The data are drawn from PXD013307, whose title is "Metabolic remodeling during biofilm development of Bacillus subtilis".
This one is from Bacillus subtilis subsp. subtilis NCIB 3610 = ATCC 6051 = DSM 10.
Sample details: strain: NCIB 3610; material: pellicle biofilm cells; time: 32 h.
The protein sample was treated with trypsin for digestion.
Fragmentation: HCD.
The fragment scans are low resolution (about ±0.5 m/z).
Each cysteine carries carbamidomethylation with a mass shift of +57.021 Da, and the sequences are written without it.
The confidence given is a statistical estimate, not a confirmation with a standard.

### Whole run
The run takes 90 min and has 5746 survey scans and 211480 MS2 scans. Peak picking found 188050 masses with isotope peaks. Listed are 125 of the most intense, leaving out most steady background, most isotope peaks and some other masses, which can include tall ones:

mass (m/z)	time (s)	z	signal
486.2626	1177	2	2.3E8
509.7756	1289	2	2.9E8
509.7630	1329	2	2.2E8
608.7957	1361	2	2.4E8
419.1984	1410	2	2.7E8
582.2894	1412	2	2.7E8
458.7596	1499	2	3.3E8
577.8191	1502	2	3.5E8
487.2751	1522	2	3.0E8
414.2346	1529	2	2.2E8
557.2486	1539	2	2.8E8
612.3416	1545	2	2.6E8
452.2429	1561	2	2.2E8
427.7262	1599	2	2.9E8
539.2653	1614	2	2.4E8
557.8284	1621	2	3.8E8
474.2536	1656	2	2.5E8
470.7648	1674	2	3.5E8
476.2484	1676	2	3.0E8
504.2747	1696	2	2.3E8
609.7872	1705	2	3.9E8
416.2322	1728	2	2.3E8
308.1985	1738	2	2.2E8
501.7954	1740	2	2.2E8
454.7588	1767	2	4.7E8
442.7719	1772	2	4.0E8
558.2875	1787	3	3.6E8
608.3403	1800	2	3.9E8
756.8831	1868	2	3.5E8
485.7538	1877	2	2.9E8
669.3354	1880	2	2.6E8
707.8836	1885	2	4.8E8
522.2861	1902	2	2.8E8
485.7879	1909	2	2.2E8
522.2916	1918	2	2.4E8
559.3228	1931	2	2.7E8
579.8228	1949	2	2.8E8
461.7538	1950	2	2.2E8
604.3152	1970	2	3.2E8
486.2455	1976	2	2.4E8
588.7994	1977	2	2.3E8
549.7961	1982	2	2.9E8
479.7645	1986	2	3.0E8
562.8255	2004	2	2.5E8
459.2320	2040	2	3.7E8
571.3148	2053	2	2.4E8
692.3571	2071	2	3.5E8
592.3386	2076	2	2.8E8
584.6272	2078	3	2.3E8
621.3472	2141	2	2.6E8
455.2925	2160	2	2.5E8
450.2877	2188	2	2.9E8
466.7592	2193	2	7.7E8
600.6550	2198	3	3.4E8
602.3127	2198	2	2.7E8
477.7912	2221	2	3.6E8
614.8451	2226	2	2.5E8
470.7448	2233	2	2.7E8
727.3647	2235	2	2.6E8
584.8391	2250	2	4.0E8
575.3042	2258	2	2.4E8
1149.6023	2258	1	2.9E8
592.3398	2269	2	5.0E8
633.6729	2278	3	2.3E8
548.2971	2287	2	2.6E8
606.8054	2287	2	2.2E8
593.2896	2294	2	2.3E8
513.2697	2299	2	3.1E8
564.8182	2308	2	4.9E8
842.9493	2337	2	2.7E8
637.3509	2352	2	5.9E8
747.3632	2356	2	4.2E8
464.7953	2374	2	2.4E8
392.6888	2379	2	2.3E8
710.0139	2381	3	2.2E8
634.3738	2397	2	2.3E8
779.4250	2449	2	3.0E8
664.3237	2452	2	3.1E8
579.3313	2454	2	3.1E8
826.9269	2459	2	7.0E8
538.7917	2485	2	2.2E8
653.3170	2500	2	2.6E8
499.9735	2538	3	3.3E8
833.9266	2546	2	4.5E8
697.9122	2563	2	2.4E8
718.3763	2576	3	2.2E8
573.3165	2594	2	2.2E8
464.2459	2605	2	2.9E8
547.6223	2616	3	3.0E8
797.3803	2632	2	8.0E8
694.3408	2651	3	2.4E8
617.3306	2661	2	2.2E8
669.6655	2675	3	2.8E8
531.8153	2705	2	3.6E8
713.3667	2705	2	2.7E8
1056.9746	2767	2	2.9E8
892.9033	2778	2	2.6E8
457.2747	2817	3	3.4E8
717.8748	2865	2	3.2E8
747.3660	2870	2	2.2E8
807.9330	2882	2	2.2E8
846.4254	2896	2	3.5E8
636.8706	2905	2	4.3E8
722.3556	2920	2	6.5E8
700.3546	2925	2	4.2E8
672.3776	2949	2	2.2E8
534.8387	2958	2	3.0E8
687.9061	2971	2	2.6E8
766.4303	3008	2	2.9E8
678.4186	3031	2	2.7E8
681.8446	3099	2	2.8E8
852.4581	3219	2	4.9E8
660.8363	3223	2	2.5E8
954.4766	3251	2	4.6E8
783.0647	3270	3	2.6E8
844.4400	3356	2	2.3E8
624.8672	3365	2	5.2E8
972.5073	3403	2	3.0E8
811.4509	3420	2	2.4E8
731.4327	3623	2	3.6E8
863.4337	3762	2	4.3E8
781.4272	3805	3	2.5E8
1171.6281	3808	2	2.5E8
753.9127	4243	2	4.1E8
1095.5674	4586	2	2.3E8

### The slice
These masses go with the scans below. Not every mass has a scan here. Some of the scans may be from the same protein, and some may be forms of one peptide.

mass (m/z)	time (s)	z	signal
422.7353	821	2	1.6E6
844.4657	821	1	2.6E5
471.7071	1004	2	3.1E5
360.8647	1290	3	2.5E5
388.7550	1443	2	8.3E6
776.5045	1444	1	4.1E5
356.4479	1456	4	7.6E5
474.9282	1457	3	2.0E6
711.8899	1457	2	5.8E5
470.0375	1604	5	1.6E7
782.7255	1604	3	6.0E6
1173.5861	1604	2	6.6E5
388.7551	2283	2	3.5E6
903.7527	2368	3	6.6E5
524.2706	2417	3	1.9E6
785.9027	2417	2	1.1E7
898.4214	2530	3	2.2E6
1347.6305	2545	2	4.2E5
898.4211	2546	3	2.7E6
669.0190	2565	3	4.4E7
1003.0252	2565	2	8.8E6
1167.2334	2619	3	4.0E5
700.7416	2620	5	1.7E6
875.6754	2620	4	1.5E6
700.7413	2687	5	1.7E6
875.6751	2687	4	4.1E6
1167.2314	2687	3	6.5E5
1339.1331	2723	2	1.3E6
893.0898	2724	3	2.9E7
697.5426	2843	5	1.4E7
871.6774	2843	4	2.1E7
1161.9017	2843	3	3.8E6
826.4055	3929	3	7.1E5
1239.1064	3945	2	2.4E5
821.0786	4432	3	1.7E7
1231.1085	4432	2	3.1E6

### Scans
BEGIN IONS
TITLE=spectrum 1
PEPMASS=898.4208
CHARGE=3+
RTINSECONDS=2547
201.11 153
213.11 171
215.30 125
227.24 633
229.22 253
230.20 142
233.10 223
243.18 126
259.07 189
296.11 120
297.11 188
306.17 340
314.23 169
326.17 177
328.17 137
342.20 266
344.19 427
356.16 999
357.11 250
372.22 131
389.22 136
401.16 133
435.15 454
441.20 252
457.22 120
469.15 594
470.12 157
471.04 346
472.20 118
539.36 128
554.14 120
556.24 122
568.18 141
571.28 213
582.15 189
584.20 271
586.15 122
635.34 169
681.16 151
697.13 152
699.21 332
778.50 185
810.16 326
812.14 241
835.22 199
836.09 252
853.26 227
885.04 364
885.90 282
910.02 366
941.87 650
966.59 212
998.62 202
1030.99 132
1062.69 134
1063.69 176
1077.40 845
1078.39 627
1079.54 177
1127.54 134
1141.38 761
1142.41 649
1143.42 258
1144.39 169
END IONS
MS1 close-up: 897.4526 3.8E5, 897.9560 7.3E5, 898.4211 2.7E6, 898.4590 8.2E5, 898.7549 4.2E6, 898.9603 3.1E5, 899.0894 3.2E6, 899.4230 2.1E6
Suggested sequence: LDDPEEIIVNTQGKPM[+15.9949]SPYDEMR
Confidence: 0.98
Protein: 2,3-dihydroxybenzoate-AMP ligase (dhbE, P40871)
Fragment matches: 306.17 (y2) | 435.15 (y3) | 810.16 (y6) | 1141.38 (y9) | 571.28 (y9^2) | 635.34 (y10^2) | 778.50 (y13^2) | 835.22 (y14^2) | 885.04 (y15^2) | 941.87 (y16^2) | 1062.69 (y18^2) | 229.22 (b2) | 344.19 (b3) | 441.20 (b4) | 699.21 (b6) | 812.14 (b7) | 326.17 (b3-H2O) | 681.16 (b6-H2O) | 1063.69 (b19-H2O^2) | 201.11 (a2) | 1142.41 (y9 isotope)

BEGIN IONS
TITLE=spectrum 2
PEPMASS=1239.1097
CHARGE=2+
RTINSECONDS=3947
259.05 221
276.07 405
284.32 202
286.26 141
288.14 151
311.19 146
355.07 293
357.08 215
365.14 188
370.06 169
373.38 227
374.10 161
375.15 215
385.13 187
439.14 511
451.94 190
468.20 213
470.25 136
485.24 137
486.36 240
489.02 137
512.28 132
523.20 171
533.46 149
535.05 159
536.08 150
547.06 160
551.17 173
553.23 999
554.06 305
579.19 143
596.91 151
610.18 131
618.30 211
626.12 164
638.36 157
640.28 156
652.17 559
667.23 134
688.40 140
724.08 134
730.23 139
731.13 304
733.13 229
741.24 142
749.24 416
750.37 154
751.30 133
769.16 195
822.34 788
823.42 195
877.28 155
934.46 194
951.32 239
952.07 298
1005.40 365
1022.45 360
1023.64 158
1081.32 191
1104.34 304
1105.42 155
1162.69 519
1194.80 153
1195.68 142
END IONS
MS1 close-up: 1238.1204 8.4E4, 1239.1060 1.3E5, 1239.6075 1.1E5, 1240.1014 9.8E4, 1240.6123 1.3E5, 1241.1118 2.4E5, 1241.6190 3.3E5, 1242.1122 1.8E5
Suggested sequence: AVFGCTLQQVFGM[+15.9949]AEGLVNYTR
Confidence: 0.90
Protein: 2,3-dihydroxybenzoate-AMP ligase (dhbE, P40871)
Fragment matches: 276.07 (y2) | 439.14 (y3) | 553.23 (y4) | 652.17 (y5) | 822.34 (y7) | 951.32 (y8) | 1022.45 (y9) | 375.15 (b4) | 535.05 (b5) | 749.24 (b7) | 877.28 (b8) | 1005.40 (b9) | 1104.34 (b10) | 259.05 (y2-NH3) | 357.08 (b4-H2O) | 554.06 (y4 isotope) | 750.37 (b7 isotope) | 823.42 (y7 isotope) | 1023.64 (y9 isotope) | 1105.42 (b10 isotope)

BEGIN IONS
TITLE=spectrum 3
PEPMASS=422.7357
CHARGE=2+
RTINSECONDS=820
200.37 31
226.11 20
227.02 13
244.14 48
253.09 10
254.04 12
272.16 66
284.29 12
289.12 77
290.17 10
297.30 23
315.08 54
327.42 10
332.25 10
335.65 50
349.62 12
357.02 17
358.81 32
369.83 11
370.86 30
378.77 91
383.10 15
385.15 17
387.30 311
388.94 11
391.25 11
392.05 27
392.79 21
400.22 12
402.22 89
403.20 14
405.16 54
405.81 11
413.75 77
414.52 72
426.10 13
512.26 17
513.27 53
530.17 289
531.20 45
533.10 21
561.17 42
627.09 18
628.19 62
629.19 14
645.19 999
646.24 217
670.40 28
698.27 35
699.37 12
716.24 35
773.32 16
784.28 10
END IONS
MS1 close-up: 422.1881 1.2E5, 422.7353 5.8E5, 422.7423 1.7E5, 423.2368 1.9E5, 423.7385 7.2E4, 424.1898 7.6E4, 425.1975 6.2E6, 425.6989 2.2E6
Suggested sequence: AKDQINR
Confidence: 0.99
Protein: 2,3-dihydroxybenzoate-AMP ligase (dhbE, P40871)
Fragment matches: 289.12 (y2) | 402.22 (y3) | 530.17 (y4) | 645.19 (y5) | 387.30 (y6^2) | 315.08 (b3) | 670.40 (b6) | 272.16 (y2-NH3) | 513.27 (y4-NH3) | 628.19 (y5-NH3) | 297.30 (b3-H2O) | 413.75 (parent-H2O^2) | 403.20 (y3 isotope) | 531.20 (y4 isotope) | 629.19 (y5-NH3 isotope) | 646.24 (y5 isotope)

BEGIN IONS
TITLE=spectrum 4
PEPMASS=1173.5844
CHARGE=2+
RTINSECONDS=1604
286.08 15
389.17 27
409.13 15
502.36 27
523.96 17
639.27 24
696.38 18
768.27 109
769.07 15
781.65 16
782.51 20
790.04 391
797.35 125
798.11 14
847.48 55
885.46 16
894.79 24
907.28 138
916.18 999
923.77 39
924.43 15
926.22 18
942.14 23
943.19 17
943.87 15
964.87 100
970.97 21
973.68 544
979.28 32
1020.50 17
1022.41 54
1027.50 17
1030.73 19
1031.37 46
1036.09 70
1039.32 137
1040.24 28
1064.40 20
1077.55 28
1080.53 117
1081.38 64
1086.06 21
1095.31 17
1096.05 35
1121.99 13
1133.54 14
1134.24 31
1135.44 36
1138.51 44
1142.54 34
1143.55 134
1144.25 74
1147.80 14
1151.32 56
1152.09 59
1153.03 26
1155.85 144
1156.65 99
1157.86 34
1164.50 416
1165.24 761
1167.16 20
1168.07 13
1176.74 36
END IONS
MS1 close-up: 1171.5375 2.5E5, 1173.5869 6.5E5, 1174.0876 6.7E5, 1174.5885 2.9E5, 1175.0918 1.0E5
Suggested sequence: VWDDHDRDVKPGETGHLLTR
Confidence: 0.99
Protein: 2,3-dihydroxybenzoate-AMP ligase (dhbE, P40871)
Fragment matches: 389.17 (y3) | 502.36 (y4) | 639.27 (y5) | 797.35 (y7) | 1080.53 (y10) | 790.04 (y14^2) | 847.48 (y15^2) | 916.18 (y16^2) | 973.68 (y17^2) | 768.27 (b6) | 1039.32 (b8) | 1138.51 (b9) | 907.28 (b7-NH3) | 1022.41 (b8-NH3) | 964.87 (y17-H2O^2 or y17-NH3^2) | 1164.50 (parent-H2O^2) | 769.07 (b6 isotope) | 1040.24 (b8 isotope) | 1081.38 (y10 isotope)

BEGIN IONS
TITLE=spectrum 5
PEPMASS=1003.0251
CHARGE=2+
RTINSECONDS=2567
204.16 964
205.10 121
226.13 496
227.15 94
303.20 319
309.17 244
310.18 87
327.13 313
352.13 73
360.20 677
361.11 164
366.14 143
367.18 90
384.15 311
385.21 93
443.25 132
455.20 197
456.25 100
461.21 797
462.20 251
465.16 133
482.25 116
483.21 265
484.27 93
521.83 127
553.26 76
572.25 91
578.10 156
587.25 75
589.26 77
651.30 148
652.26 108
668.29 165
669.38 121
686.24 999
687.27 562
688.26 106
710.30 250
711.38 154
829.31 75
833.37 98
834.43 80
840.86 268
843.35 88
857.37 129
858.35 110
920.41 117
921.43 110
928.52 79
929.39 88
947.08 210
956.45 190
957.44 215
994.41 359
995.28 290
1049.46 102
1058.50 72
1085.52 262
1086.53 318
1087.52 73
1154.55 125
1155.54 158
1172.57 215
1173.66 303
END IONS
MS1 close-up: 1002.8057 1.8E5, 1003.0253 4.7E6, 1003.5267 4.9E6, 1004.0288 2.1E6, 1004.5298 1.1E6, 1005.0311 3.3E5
Suggested sequence: IPDRVEFVESFPQTGVGK
Confidence: 0.99
Protein: 2,3-dihydroxybenzoate-AMP ligase (dhbE, P40871)
Fragment matches: 204.16 (y2) | 303.20 (y3) | 360.20 (y4) | 461.21 (y5) | 589.26 (y6) | 686.24 (y7) | 833.37 (y8) | 920.41 (y9) | 1049.46 (y10) | 482.25 (b4) | 710.30 (b6) | 857.37 (b7) | 956.45 (b8) | 1085.52 (b9) | 1172.57 (b10) | 587.25 (b10^2) | 443.25 (y5-H2O) | 572.25 (y6-NH3) | 465.16 (b4-NH3) | 1154.55 (b10-H2O) | 1155.54 (b10-NH3) | 553.26 (a5) | 829.31 (a7) | 928.52 (a8) | 994.41 (parent-H2O^2) | 361.11 (y4 isotope) | 462.20 (y5 isotope) | 687.27 (y7 isotope)

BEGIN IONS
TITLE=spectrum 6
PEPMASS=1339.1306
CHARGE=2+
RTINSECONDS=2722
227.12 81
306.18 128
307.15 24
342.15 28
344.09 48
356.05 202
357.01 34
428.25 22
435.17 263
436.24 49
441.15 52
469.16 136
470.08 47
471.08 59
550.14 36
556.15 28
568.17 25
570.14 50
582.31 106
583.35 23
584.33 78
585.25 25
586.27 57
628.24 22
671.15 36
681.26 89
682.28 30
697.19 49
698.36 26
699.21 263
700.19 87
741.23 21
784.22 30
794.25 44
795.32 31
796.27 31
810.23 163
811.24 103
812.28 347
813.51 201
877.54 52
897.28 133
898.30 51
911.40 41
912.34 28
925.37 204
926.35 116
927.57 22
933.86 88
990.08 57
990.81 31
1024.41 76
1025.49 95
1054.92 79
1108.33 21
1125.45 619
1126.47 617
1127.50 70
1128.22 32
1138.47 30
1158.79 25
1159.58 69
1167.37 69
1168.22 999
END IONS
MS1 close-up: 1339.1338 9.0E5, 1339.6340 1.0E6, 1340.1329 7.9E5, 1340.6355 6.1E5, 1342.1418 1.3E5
Against scan 1, this peptide measures about 15.99 Da lighter. Recurring here: that scan's b3, b4, b6, b7, y2, y3 and y6. Moved by the same mass, divided by the ion's charge: scan 1's y9 to 1125.45, y16^2 to 933.86.
Suggested sequence: LDDPEEIIVNTQGKPMSPYDEMR
Confidence: 0.99
Protein: 2,3-dihydroxybenzoate-AMP ligase (dhbE, P40871)
Fragment matches: 306.18 (y2) | 435.17 (y3) | 550.14 (y4) | 810.23 (y6) | 897.28 (y7) | 1125.45 (y9) | 933.86 (y16^2) | 990.08 (y17^2) | 344.09 (b3) | 441.15 (b4) | 570.14 (b5) | 699.21 (b6) | 812.28 (b7) | 925.37 (b8) | 1024.41 (b9) | 1138.47 (b10) | 1108.33 (y9-NH3) | 681.26 (b6-H2O) | 794.25 (b7-H2O) | 671.15 (a6) | 784.22 (a7) | 436.24 (y3 isotope) | 682.28 (b6-H2O isotope) | 700.19 (b6 isotope) | 811.24 (y6 isotope) | 898.30 (y7 isotope) | 926.35 (b8 isotope)

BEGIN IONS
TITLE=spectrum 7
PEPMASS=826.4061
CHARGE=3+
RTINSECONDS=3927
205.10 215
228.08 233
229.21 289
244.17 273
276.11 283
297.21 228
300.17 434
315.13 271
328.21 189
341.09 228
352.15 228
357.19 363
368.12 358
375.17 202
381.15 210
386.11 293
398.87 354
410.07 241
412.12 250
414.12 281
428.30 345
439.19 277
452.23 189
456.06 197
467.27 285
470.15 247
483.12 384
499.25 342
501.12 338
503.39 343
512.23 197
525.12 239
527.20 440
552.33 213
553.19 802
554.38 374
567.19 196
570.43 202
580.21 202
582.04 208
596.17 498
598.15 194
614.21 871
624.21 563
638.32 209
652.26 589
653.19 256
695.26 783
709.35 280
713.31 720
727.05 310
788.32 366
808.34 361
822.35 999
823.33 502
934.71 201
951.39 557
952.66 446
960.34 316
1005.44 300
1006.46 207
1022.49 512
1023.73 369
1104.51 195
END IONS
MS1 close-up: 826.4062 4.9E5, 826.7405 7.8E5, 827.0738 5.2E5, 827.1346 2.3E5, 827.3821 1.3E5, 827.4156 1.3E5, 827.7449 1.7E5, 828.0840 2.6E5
The same neutral mass as scan 2, at another charge and at about the same time. Recurring here: scan 2's b10, y2, y3, y4, y5, y7, y8 and y9.
Suggested sequence: AVFGCTLQQVFGM[+15.9949]AEGLVNYTR
Confidence: 0.99
Protein: 2,3-dihydroxybenzoate-AMP ligase (dhbE, P40871)
Fragment matches: 276.11 (y2) | 439.19 (y3) | 553.19 (y4) | 652.26 (y5) | 822.35 (y7) | 951.39 (y8) | 1022.49 (y9) | 614.21 (y11^2) | 375.17 (b4) | 1005.44 (b9) | 1104.51 (b10) | 554.38 (y4 isotope) | 653.19 (y5 isotope) | 823.33 (y7 isotope) | 1006.46 (b9 isotope)

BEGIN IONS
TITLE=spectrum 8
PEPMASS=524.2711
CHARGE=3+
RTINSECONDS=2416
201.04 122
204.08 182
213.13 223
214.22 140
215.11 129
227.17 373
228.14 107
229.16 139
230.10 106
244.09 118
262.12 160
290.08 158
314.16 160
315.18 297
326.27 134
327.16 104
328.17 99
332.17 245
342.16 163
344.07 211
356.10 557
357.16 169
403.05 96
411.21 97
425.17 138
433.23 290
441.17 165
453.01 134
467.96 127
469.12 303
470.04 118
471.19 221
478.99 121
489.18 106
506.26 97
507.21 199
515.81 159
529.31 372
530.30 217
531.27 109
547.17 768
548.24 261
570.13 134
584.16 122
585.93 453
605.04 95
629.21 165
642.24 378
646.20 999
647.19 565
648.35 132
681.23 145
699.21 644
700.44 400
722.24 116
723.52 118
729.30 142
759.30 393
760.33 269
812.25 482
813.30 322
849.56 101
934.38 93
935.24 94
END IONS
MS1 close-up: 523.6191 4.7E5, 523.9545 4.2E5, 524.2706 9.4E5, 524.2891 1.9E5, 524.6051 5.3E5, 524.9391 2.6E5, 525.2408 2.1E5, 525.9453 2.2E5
Against scan 6, the neutral mass is about 1106.46 Da lighter. Shared peaks include that scan's b3, b4, b5, b6 and b7.
Suggested sequence: LDDPEEIIVNTQGK
Confidence: 0.99
Protein: 2,3-dihydroxybenzoate-AMP ligase (dhbE, P40871)
Fragment matches: 204.08 (y2) | 332.17 (y3) | 433.23 (y4) | 547.17 (y5) | 646.20 (y6) | 759.30 (y7) | 729.30 (y13^2) | 344.07 (b3) | 441.17 (b4) | 570.13 (b5) | 699.21 (b6) | 812.25 (b7) | 314.16 (y3-H2O) | 629.21 (y6-NH3) | 681.23 (b6-H2O) | 201.04 (a2) | 548.24 (y5 isotope) | 813.30 (b7 isotope)

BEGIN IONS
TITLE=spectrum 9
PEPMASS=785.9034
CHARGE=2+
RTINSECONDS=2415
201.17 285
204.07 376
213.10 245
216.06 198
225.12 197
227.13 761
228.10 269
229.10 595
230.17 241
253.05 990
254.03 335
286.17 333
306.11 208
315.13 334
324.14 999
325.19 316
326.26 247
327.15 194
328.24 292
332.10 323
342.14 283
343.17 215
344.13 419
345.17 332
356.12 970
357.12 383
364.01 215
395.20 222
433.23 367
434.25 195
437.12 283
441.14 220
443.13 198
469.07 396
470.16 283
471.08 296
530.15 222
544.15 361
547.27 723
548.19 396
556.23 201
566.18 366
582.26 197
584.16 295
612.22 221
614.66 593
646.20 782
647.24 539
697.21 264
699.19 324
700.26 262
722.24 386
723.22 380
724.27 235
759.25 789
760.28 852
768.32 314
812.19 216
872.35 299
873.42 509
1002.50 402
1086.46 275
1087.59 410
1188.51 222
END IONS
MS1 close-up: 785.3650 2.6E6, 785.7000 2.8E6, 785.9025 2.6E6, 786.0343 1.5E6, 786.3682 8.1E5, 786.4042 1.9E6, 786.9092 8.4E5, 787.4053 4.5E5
Same neutral mass as scan 8, in a different charge state and at about the same time. Recurring here: scan 8's b4, b6, y2, y3, y4, y5, y6 and y7.
Suggested sequence: LDDPEEIIVNTQGK
Confidence: 0.99
Protein: 2,3-dihydroxybenzoate-AMP ligase (dhbE, P40871)
Fragment matches: 204.07 (y2) | 332.10 (y3) | 433.23 (y4) | 547.27 (y5) | 646.20 (y6) | 759.25 (y7) | 229.10 (b2) | 344.13 (b3) | 441.14 (b4) | 699.19 (b6) | 530.15 (y5-NH3) | 201.17 (a2)

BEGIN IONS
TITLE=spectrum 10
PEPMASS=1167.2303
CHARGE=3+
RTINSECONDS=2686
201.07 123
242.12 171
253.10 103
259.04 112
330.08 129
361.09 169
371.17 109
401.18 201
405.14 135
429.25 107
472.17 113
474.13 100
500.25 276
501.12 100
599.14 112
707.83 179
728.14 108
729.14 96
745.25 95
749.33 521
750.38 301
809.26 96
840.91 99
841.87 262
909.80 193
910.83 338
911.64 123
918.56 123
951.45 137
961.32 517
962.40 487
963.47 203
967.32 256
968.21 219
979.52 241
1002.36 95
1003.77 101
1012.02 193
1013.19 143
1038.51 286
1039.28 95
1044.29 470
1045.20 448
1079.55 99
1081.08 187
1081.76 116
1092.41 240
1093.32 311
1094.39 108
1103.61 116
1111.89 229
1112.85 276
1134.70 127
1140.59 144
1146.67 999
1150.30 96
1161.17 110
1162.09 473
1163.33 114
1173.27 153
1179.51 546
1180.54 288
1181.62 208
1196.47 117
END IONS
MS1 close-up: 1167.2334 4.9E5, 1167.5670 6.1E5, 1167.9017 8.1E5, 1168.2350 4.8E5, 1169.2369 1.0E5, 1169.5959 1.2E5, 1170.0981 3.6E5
Suggested sequence: VAAEEVENHLLAHPAVHDAAM[+15.9949]VSMPDQFLGER
Confidence: 0.95
Other possibilities: VAAEEVENHLLAHPAVHDAAMVSM[+15.9949]PDQFLGER, probability 0.05
Protein: 2,3-dihydroxybenzoate-AMP ligase (dhbE, P40871)
Fragment matches for the leading candidate: 361.09 (y3) | 474.13 (y4) | 749.33 (y6) | 961.32 (y8) | 1179.51 (y10) | 841.87 (y15^2) | 910.83 (y16^2) | 1044.29 (y19^2) | 1112.85 (y20^2) | 242.12 (b3) | 371.17 (b4) | 500.25 (b5) | 599.14 (b6) | 728.14 (b7) | 979.52 (b9) | 840.91 (b16^2) | 967.32 (b18^2) | 1002.36 (b19^2) | 1092.41 (y9 or b10) | 501.12 (b5 isotope) | 750.38 (y6 isotope) | 1180.54 (y10 isotope)

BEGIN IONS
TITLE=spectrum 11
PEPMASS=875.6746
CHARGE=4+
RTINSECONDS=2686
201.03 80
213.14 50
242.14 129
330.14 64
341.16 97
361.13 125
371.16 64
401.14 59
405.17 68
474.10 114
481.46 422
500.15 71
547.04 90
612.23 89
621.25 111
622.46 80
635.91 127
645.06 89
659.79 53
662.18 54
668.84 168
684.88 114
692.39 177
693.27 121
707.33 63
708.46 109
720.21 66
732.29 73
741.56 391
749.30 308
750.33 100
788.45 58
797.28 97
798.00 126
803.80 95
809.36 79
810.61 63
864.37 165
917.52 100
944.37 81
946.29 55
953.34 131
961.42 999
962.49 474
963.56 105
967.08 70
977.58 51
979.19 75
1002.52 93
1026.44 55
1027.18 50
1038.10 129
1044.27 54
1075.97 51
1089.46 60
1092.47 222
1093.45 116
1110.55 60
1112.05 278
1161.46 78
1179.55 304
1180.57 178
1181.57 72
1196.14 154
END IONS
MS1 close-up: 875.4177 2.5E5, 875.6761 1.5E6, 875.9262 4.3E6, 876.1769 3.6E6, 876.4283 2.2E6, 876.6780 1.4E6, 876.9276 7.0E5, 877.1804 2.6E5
Same neutral mass as scan 10, in a different charge state and at about the same time. Recurring here: that scan's b5, b18^2, b19^2, y3, y4, y6, y8 and y10.
Suggested sequence: VAAEEVENHLLAHPAVHDAAM[+15.9949]VSMPDQFLGER
Confidence: 0.95
Protein: 2,3-dihydroxybenzoate-AMP ligase (dhbE, P40871)
Fragment matches: 361.13 (y3) | 474.10 (y4) | 621.25 (y5) | 749.30 (y6) | 864.37 (y7) | 961.42 (y8) | 481.46 (y8^2) | 1179.55 (y10) | 242.14 (b3) | 371.16 (b4) | 500.15 (b5) | 707.33 (b13^2) | 967.08 (b18^2) | 645.06 (b18^3) | 1002.52 (b19^2) | 668.84 (b19^3) | 1038.10 (b20^2) | 692.39 (b20^3) | 741.56 (b21^3) | 732.29 (y6-NH3) | 944.37 (y8-NH3) | 1161.46 (y10-H2O) | 547.04 (b10^2 or y9^2) | 1092.47 (y9 or b10) | 750.33 (y6 isotope) | 962.49 (y8 isotope) | 1180.57 (y10 isotope)

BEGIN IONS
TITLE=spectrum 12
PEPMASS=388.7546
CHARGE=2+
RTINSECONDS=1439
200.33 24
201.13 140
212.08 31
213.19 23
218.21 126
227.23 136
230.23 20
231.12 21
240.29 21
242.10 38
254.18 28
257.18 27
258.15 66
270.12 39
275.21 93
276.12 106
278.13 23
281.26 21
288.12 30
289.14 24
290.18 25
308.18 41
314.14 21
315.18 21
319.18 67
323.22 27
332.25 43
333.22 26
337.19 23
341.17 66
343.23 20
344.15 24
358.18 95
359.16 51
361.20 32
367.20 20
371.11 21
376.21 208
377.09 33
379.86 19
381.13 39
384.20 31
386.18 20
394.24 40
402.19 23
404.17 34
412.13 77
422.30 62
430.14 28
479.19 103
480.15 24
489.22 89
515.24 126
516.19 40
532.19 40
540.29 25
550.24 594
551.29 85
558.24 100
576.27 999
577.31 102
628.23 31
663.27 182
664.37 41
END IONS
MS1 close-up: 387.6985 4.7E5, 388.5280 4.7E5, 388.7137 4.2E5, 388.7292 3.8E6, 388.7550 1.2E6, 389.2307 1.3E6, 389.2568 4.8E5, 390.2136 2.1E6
Suggested sequence: LLAGFKK
Confidence: 0.85
Other possibilities: none of these, probability 0.15
Protein: 2,3-dihydroxybenzoate-AMP ligase (dhbE, P40871)
Fragment matches: 275.21 (y2) | 422.30 (y3) | 479.19 (y4) | 550.24 (y5) | 663.27 (y6) | 227.23 (b2) | 337.19 (b4-H2O) | 270.12 (a3) | 480.15 (y4 isotope) | 551.29 (y5 isotope) | 664.37 (y6 isotope)

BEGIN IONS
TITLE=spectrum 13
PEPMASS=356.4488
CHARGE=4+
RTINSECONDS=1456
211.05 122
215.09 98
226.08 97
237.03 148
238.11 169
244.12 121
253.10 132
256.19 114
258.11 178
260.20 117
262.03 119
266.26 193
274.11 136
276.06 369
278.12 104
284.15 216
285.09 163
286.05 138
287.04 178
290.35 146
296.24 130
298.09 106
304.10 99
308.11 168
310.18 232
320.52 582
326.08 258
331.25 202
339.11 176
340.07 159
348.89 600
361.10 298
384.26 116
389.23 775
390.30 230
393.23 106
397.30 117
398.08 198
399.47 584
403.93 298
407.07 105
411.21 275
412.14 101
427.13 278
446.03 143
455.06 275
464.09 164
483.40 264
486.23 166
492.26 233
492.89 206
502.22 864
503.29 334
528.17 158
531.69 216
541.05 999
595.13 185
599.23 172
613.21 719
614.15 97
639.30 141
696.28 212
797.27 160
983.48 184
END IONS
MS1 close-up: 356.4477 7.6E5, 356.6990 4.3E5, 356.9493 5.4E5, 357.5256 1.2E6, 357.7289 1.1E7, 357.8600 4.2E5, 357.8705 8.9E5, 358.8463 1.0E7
Compared with scan 4, this peptide measures about 923.39 Da lighter. The peaks in common include scan 4's y3, y4, y5 and y7. Shifted by that mass: scan 4's b9 to 215.09 (b2 here).
Suggested sequence: DVKPGETGHLLTR
Confidence: 0.99
Protein: 2,3-dihydroxybenzoate-AMP ligase (dhbE, P40871)
Fragment matches: 276.06 (y2) | 389.23 (y3) | 502.22 (y4) | 639.30 (y5) | 320.52 (y5^2) | 696.28 (y6) | 348.89 (y6^2) | 797.27 (y7) | 399.47 (y7^2) | 983.48 (y9) | 492.26 (y9^2) | 541.05 (y10^2) | 215.09 (b2) | 258.11 (y2-H2O) | 326.08 (b3-NH3) | 390.30 (y3 isotope) | 503.29 (y4 isotope)

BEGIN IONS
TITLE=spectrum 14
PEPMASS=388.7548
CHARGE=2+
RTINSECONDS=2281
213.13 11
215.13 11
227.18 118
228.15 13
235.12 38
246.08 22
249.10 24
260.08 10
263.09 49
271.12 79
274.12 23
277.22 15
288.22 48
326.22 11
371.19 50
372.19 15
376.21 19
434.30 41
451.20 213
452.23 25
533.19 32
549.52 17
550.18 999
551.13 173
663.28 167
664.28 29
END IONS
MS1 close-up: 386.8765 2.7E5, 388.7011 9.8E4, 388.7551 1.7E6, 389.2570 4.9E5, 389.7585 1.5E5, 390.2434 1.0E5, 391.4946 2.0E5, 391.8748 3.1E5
Suggested sequence: unidentified

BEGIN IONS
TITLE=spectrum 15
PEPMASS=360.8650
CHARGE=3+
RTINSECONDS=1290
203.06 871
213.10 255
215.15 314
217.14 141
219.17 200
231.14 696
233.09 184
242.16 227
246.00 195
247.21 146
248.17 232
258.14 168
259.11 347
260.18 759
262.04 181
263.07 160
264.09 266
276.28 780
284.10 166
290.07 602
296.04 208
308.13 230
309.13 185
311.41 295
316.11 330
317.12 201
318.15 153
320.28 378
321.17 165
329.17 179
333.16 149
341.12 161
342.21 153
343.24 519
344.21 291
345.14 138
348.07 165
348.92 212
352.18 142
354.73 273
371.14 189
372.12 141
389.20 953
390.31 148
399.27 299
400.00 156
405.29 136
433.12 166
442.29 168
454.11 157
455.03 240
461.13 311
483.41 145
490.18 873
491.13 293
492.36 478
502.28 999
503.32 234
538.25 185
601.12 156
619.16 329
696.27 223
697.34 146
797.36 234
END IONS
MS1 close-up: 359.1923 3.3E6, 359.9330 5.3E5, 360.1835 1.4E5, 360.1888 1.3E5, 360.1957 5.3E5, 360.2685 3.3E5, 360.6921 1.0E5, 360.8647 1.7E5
Relative to scan 13, the neutral mass is about 342.19 Da lighter. Shared peaks include scan 13's y3, y4, y5^2, y6, y6^2, y7, y7^2 and y9^2.
Suggested sequence: PGETGHLLTR
Confidence: 0.99
Protein: 2,3-dihydroxybenzoate-AMP ligase (dhbE, P40871)
Fragment matches: 276.28 (y2) | 389.20 (y3) | 502.28 (y4) | 320.28 (y5^2) | 696.27 (y6) | 348.92 (y6^2) | 797.36 (y7) | 399.27 (y7^2) | 492.36 (y9^2) | 284.10 (b3) | 442.29 (b5) | 290.07 (b6^2) | 258.14 (y2-H2O) | 390.31 (y3 isotope) | 503.32 (y4 isotope)

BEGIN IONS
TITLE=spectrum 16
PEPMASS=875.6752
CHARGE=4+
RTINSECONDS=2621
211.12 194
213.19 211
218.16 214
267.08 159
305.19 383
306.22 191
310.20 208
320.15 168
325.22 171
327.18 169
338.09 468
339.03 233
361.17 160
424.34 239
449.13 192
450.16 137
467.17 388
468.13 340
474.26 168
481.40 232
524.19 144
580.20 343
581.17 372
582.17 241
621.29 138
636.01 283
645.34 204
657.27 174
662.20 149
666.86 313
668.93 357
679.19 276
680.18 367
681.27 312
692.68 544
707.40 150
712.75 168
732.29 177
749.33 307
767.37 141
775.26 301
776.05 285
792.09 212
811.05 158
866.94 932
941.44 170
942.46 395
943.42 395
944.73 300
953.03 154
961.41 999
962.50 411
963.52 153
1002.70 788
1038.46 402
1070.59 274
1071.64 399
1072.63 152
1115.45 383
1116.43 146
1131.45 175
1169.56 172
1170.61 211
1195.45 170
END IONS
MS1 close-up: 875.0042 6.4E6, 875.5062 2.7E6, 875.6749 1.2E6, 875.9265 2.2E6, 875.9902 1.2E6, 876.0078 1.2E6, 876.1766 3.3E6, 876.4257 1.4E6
The same precursor as scan 11. A modification may sit on another residue here, which would move the fragments between the two sites. Shared peaks include that scan's b19^3, b20^2, b20^3, y3, y4, y5, y6 and y8.
Suggested sequence: VAAEEVENHLLAHPAVHDAAMVSM[+15.9949]PDQFLGER
Confidence: 0.80
Other possibilities: VAAEEVENHLLAHPAVHDAAM[+15.9949]VSMPDQFLGER, probability 0.10
Protein: 2,3-dihydroxybenzoate-AMP ligase (dhbE, P40871)
Fragment matches for the leading candidate: 361.17 (y3) | 474.26 (y4) | 621.29 (y5) | 749.33 (y6) | 961.41 (y8) | 1195.45 (y10) | 707.40 (b13^2) | 645.34 (b18^3) | 1002.70 (b19^2) | 668.93 (b19^3) | 1038.46 (b20^2) | 692.68 (b20^3) | 732.29 (y6-NH3) | 481.40 (y8^2 or b9-H2O^2) | 962.50 (y8 isotope)

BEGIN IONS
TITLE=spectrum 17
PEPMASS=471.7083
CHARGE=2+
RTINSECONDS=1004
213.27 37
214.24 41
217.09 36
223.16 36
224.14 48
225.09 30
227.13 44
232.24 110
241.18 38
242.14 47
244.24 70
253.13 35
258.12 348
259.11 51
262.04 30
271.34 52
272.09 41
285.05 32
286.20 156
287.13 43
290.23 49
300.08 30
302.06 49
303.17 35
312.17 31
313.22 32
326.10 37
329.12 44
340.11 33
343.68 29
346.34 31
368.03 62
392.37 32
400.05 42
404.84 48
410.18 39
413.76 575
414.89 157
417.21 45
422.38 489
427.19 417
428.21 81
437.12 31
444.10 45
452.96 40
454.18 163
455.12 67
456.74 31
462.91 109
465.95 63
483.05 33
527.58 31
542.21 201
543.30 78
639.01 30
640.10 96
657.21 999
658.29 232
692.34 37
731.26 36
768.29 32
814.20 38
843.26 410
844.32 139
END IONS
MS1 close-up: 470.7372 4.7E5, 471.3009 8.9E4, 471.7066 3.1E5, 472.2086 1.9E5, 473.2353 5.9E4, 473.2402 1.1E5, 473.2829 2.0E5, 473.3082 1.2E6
Suggested sequence: VWDDHDR
Confidence: 0.99
Protein: 2,3-dihydroxybenzoate-AMP ligase (dhbE, P40871)
Fragment matches: 290.23 (y2) | 427.19 (y3) | 542.21 (y4) | 657.21 (y5) | 843.26 (y6) | 422.38 (y6^2) | 286.20 (b2) | 768.29 (b6) | 410.18 (y3-NH3) | 258.12 (a2) | 462.91 (parent-H2O^2) | 428.21 (y3 isotope) | 543.30 (y4 isotope) | 658.29 (y5 isotope) | 844.32 (y6 isotope)

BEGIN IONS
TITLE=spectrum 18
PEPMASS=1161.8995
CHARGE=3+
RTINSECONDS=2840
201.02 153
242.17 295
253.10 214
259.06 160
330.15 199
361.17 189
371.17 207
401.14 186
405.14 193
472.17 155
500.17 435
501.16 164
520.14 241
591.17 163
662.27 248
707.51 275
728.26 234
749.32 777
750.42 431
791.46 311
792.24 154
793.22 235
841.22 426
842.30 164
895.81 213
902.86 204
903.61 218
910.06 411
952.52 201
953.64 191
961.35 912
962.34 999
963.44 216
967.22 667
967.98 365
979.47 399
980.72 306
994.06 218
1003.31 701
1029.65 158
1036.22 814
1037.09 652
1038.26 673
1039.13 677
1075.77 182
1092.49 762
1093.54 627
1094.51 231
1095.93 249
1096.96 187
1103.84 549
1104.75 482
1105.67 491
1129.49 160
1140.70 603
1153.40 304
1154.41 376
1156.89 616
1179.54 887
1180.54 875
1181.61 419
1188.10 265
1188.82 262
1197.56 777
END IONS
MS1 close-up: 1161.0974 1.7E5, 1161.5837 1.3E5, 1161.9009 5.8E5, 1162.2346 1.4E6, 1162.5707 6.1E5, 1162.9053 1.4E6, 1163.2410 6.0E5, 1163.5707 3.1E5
Compared with scan 10, the neutral mass is about 15.99 Da lighter. Recurring here: scan 10's b7, b9, b16^2, b18^2, y3, y6, y8 and y10. Shifted by that mass, divided by the ion's charge: that scan's y16^2 to 902.86, y19^2 to 1036.22.
Suggested sequence: VAAEEVENHLLAHPAVHDAAMVSMPDQFLGER
Confidence: 0.99
Protein: 2,3-dihydroxybenzoate-AMP ligase (dhbE, P40871)
Fragment matches: 361.17 (y3) | 749.32 (y6) | 961.35 (y8) | 1179.54 (y10) | 902.86 (y16^2) | 1036.22 (y19^2) | 242.17 (b3) | 371.17 (b4) | 500.17 (b5) | 728.26 (b7) | 979.47 (b9) | 707.51 (b13^2) | 791.46 (b15^2) | 841.22 (b16^2) | 967.22 (b18^2) | 1038.26 (b20^2) | 1153.40 (b22^2) | 962.34 (b9-NH3 or y26^3) | 1092.49 (y9 or b10) | 1103.84 (b21^2 or b31^3) | 501.16 (b5 isotope) | 750.42 (y6 isotope)

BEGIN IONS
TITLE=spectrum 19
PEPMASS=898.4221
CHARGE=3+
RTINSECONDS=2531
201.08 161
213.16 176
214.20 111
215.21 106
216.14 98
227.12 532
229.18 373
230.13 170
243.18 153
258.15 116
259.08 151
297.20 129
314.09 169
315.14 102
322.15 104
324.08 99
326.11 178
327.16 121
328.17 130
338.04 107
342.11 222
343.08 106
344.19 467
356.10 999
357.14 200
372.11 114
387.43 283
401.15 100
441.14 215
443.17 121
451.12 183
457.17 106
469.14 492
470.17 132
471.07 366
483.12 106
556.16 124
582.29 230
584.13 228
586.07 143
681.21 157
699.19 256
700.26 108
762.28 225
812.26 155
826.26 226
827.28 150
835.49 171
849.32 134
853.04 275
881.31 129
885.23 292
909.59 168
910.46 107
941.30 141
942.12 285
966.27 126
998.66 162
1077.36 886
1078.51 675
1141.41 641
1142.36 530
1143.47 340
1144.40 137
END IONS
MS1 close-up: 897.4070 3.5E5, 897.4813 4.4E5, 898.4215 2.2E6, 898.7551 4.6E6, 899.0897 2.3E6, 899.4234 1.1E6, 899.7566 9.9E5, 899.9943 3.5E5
The same precursor as scan 1 and at about the same time. A modification may sit on another residue here, which would move the fragments between the two sites. Shared peaks include scan 1's b2, b3, b4, b6, b7, y9 and y14^2.
Suggested sequence: LDDPEEIIVNTQGKPMSPYDEM[+15.9949]R
Confidence: 0.99
Protein: 2,3-dihydroxybenzoate-AMP ligase (dhbE, P40871)
Fragment matches: 322.15 (y2) | 451.12 (y3) | 826.26 (y6) | 457.17 (y7^2) | 1141.41 (y9) | 835.49 (y14^2) | 941.30 (y16^2) | 229.18 (b2) | 344.19 (b3) | 441.14 (b4) | 699.19 (b6) | 812.26 (b7) | 326.11 (b3-H2O) | 681.21 (b6-H2O) | 201.08 (a2) | 700.26 (b6 isotope) | 827.28 (y6 isotope) | 1142.36 (y9 isotope)

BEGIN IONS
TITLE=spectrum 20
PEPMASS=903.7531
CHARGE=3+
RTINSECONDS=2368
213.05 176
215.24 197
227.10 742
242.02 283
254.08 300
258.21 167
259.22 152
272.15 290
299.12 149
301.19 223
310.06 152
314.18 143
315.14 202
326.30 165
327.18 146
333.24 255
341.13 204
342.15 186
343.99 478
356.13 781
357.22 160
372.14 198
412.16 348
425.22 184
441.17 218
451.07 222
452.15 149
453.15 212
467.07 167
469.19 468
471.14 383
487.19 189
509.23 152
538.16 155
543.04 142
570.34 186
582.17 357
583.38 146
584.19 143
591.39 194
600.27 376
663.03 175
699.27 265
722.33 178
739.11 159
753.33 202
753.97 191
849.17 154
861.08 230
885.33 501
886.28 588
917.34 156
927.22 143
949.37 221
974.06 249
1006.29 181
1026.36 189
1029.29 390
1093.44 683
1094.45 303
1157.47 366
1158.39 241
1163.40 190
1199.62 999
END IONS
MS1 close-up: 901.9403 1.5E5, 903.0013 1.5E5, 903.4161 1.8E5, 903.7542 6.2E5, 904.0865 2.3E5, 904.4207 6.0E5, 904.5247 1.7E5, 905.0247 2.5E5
Relative to scan 19, this peptide measures about 15.99 Da heavier. The peaks in common include that scan's b3, b4, b6 and y3. Moved by the same mass, divided by the ion's charge: scan 19's y9 to 1157.47, y16^2 to 949.37.
Suggested sequence: LDDPEEIIVNTQGKPM[+15.9949]SPYDEM[+15.9949]R
Confidence: 0.90
Protein: 2,3-dihydroxybenzoate-AMP ligase (dhbE, P40871)
Fragment matches: 451.07 (y3) | 1157.47 (y9) | 949.37 (y16^2) | 343.99 (b3) | 441.17 (b4) | 699.27 (b6) | 1006.29 (y17^2 or b9-H2O) | 1158.39 (y9 isotope)

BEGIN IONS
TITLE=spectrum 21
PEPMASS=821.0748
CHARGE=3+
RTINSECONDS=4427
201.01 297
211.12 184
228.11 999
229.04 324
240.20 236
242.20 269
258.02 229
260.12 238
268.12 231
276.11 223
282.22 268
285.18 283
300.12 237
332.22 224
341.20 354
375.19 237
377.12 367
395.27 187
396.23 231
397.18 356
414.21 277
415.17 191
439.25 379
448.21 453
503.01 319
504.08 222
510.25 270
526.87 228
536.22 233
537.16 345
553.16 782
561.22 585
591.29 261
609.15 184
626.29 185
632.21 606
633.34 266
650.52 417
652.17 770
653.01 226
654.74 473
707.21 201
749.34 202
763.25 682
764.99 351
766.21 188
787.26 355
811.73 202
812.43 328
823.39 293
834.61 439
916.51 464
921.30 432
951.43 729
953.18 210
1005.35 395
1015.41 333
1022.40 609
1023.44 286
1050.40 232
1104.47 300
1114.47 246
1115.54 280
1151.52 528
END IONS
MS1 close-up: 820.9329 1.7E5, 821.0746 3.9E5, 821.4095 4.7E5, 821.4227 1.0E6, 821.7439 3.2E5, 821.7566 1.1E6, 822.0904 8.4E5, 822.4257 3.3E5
Against scan 7, this peptide measures about 15.99 Da lighter. The peaks in common include that scan's b9, b10, y2, y3, y4, y5, y8 and y9.
Suggested sequence: AVFGCTLQQVFGMAEGLVNYTR
Confidence: 0.99
Protein: 2,3-dihydroxybenzoate-AMP ligase (dhbE, P40871)
Fragment matches: 276.11 (y2) | 439.25 (y3) | 553.16 (y4) | 652.17 (y5) | 951.43 (y8) | 1022.40 (y9) | 375.19 (b4) | 749.34 (b7) | 1005.35 (b9) | 1104.47 (b10) | 626.29 (b11^2) | 654.74 (b12^2) | 258.02 (y2-H2O) | 536.22 (y4-NH3) | 300.12 (b3-H2O) | 653.01 (y5 isotope) | 1023.44 (y9 isotope)

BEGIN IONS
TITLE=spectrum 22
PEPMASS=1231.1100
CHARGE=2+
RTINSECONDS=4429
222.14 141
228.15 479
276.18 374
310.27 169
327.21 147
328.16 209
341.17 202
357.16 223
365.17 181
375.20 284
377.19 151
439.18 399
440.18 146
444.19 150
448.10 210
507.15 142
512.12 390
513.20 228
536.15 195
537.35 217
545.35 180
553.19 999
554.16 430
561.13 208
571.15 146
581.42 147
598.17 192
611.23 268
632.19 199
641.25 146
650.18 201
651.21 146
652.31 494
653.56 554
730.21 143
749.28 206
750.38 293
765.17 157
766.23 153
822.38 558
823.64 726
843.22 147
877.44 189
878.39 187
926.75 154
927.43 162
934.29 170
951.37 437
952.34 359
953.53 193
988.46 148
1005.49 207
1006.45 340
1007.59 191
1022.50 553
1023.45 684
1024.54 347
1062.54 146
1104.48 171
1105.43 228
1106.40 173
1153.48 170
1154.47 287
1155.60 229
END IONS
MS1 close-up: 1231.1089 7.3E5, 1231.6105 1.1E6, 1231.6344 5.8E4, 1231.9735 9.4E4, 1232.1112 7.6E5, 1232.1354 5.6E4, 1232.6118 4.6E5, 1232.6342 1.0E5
Same neutral mass as scan 21, in a different charge state and at about the same time. Shared peaks include scan 21's b9, b10, y2, y3, y4, y5, y8 and y9.
Suggested sequence: AVFGCTLQQVFGMAEGLVNYTR
Confidence: 0.99
Protein: 2,3-dihydroxybenzoate-AMP ligase (dhbE, P40871)
Fragment matches: 276.18 (y2) | 439.18 (y3) | 553.19 (y4) | 652.31 (y5) | 822.38 (y7) | 951.37 (y8) | 1022.50 (y9) | 1153.48 (y10) | 375.20 (b4) | 749.28 (b7) | 877.44 (b8) | 1005.49 (b9) | 1104.48 (b10) | 357.16 (b4-H2O) | 988.46 (b9-NH3) | 507.15 (a5) | 440.18 (y3 isotope) | 554.16 (y4 isotope)

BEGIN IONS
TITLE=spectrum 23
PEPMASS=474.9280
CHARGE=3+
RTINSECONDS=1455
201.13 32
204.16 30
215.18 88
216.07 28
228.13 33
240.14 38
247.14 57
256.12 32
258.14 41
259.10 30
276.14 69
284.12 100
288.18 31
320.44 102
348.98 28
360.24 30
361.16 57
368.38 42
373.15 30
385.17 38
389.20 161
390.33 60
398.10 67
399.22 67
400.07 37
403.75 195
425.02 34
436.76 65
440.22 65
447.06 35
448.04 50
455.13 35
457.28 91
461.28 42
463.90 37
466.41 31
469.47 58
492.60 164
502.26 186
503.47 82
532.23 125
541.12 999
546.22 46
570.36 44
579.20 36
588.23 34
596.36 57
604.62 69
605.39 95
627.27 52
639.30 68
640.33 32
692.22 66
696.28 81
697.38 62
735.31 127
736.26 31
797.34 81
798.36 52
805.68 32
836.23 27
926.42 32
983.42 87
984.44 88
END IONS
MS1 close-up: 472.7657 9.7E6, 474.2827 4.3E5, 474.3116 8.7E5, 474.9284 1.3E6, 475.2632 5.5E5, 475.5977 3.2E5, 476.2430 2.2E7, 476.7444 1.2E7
Same neutral mass as scan 13, at another charge and at about the same time. The peaks in common include scan 13's y4, y5, y5^2, y6, y7, y9, y9^2 and y10^2.
Suggested sequence: DVKPGETGHLLTR
Confidence: 0.99
Protein: 2,3-dihydroxybenzoate-AMP ligase (dhbE, P40871)
Fragment matches: 276.14 (y2) | 389.20 (y3) | 502.26 (y4) | 639.30 (y5) | 320.44 (y5^2) | 696.28 (y6) | 797.34 (y7) | 926.42 (y8) | 983.42 (y9) | 492.60 (y9^2) | 541.12 (y10^2) | 403.75 (y11^3) | 215.18 (b2) | 440.22 (b4) | 461.28 (b9^2) | 532.23 (y10-NH3^2 or y10-H2O^2) | 390.33 (y3 isotope) | 640.33 (y5 isotope) | 798.36 (y7 isotope)

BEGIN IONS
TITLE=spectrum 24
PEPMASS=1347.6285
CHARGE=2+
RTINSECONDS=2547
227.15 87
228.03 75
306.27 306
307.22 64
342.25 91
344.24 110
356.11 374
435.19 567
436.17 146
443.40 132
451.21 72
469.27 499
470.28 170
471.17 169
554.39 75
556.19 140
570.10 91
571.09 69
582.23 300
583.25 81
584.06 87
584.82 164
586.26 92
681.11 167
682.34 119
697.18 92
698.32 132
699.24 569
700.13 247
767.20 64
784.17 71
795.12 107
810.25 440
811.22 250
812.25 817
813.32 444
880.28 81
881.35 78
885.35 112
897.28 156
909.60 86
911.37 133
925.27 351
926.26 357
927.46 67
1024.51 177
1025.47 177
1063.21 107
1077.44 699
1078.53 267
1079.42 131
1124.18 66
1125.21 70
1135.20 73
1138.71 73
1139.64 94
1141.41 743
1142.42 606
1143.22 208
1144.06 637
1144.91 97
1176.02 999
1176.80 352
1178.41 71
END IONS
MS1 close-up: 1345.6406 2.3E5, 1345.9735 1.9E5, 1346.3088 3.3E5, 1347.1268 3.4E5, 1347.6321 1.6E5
Suggested sequence: LDDPEEIIVNTQGKPM[+15.9949]SPYDEMR as its M+1 isotope
Confidence: 0.90
Protein: 2,3-dihydroxybenzoate-AMP ligase (dhbE, P40871)
Fragment matches: 306.27 (y2) | 435.19 (y3) | 810.25 (y6) | 897.28 (y7) | 1141.41 (y9) | 885.35 (y15^2) | 1176.02 (y20^2) | 344.24 (b3) | 570.10 (b5) | 699.24 (b6) | 812.25 (b7) | 925.27 (b8) | 1024.51 (b9) | 1138.71 (b10) | 880.28 (y7-NH3) | 436.17 (y3 isotope) | 700.13 (b6 isotope) | 811.22 (y6 isotope) | 813.32 (b7 isotope) | 1142.42 (y9 isotope)

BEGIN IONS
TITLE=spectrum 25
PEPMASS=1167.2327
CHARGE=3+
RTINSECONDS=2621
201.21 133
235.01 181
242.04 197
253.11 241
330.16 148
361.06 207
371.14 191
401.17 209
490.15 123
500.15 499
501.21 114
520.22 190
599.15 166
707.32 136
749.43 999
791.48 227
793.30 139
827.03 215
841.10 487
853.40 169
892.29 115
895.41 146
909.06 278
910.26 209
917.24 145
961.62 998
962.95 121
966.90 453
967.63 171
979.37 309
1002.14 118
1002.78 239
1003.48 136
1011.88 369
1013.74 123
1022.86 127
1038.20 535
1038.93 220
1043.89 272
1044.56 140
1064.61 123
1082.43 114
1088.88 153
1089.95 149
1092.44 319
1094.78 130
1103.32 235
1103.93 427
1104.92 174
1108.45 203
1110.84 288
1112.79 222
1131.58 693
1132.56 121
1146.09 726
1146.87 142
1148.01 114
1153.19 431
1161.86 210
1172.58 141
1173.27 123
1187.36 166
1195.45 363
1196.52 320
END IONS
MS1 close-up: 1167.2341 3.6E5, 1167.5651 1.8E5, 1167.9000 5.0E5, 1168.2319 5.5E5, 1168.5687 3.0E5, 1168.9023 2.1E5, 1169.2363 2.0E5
Same neutral mass as scan 11, in a different charge state. A modification may sit on another residue here, which would move the fragments between the two sites. Shared peaks include scan 11's b4, b5, b13^2, b18^2, b19^2, b20^2, y3 and y6.
Suggested sequence: VAAEEVENHLLAHPAVHDAAMVSM[+15.9949]PDQFLGER
Confidence: 0.99
Protein: 2,3-dihydroxybenzoate-AMP ligase (dhbE, P40871)
Fragment matches: 361.06 (y3) | 749.43 (y6) | 1108.45 (y9) | 1195.45 (y10) | 1112.79 (y20^2) | 242.04 (b3) | 371.14 (b4) | 500.15 (b5) | 599.15 (b6) | 979.37 (b9) | 490.15 (b9^2) | 1092.44 (b10) | 707.32 (b13^2) | 791.48 (b15^2) | 966.90 (b18^2) | 1002.78 (b19^2) | 1038.20 (b20^2) | 1103.93 (b21^2) | 1153.19 (b22^2) | 841.10 (b16^2 or y23^3) | 1043.89 (y19^2 or y28^3) | 501.21 (b5 isotope)

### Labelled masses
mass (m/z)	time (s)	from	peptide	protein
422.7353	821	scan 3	AKDQINR	dhbE
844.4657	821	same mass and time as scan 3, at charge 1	AKDQINR	dhbE
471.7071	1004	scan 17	VWDDHDR	dhbE
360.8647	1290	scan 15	PGETGHLLTR	dhbE
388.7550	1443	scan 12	LLAGFKK	dhbE
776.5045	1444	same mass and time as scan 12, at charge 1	LLAGFKK	dhbE
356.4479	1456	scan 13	DVKPGETGHLLTR	dhbE
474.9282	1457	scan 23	DVKPGETGHLLTR	dhbE
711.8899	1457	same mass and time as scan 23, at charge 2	DVKPGETGHLLTR	dhbE
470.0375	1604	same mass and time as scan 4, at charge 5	VWDDHDRDVKPGETGHLLTR	dhbE
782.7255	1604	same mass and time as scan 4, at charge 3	VWDDHDRDVKPGETGHLLTR	dhbE
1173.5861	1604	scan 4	VWDDHDRDVKPGETGHLLTR	dhbE
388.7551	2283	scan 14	not assigned	-
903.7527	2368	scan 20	LDDPEEIIVNTQGKPM[+15.9949]SPYDEM[+15.9949]R	dhbE
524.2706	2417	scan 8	LDDPEEIIVNTQGK	dhbE
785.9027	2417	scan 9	LDDPEEIIVNTQGK	dhbE
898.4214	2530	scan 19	LDDPEEIIVNTQGKPMSPYDEM[+15.9949]R	dhbE
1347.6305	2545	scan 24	LDDPEEIIVNTQGKPM[+15.9949]SPYDEMR as its M+1 isotope	dhbE
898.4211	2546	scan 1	LDDPEEIIVNTQGKPM[+15.9949]SPYDEMR	dhbE
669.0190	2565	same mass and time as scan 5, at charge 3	IPDRVEFVESFPQTGVGK	dhbE
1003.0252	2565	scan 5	IPDRVEFVESFPQTGVGK	dhbE
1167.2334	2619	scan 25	VAAEEVENHLLAHPAVHDAAMVSM[+15.9949]PDQFLGER	dhbE
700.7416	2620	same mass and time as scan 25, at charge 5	VAAEEVENHLLAHPAVHDAAMVSM[+15.9949]PDQFLGER	dhbE
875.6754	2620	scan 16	VAAEEVENHLLAHPAVHDAAMVSM[+15.9949]PDQFLGER (site uncertain)	dhbE
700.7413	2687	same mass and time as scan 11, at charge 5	VAAEEVENHLLAHPAVHDAAM[+15.9949]VSMPDQFLGER	dhbE
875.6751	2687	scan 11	VAAEEVENHLLAHPAVHDAAM[+15.9949]VSMPDQFLGER	dhbE
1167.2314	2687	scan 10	VAAEEVENHLLAHPAVHDAAM[+15.9949]VSMPDQFLGER (site uncertain)	dhbE
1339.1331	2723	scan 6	LDDPEEIIVNTQGKPMSPYDEMR	dhbE
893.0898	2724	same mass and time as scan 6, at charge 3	LDDPEEIIVNTQGKPMSPYDEMR	dhbE
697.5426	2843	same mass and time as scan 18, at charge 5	VAAEEVENHLLAHPAVHDAAMVSMPDQFLGER	dhbE
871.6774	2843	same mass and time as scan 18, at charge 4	VAAEEVENHLLAHPAVHDAAMVSMPDQFLGER	dhbE
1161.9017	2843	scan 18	VAAEEVENHLLAHPAVHDAAMVSMPDQFLGER	dhbE
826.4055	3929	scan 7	AVFGCTLQQVFGM[+15.9949]AEGLVNYTR	dhbE
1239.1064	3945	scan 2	AVFGCTLQQVFGM[+15.9949]AEGLVNYTR	dhbE
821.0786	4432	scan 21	AVFGCTLQQVFGMAEGLVNYTR	dhbE
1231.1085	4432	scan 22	AVFGCTLQQVFGMAEGLVNYTR	dhbE

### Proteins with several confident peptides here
- Scans 1, 2, 3, 4, 5, 6, 7, 8, 9, 10, 11, 12, 13, 15, 16, 17, 18, 19, 20, 21, 22, 23, 24 and 25: 11 peptides of 2,3-dihydroxybenzoate-AMP ligase (dhbE, P40871). These scans cover residues 320-384, 429-435, 440-471, 502-519 and 533-539 of its 539 residues.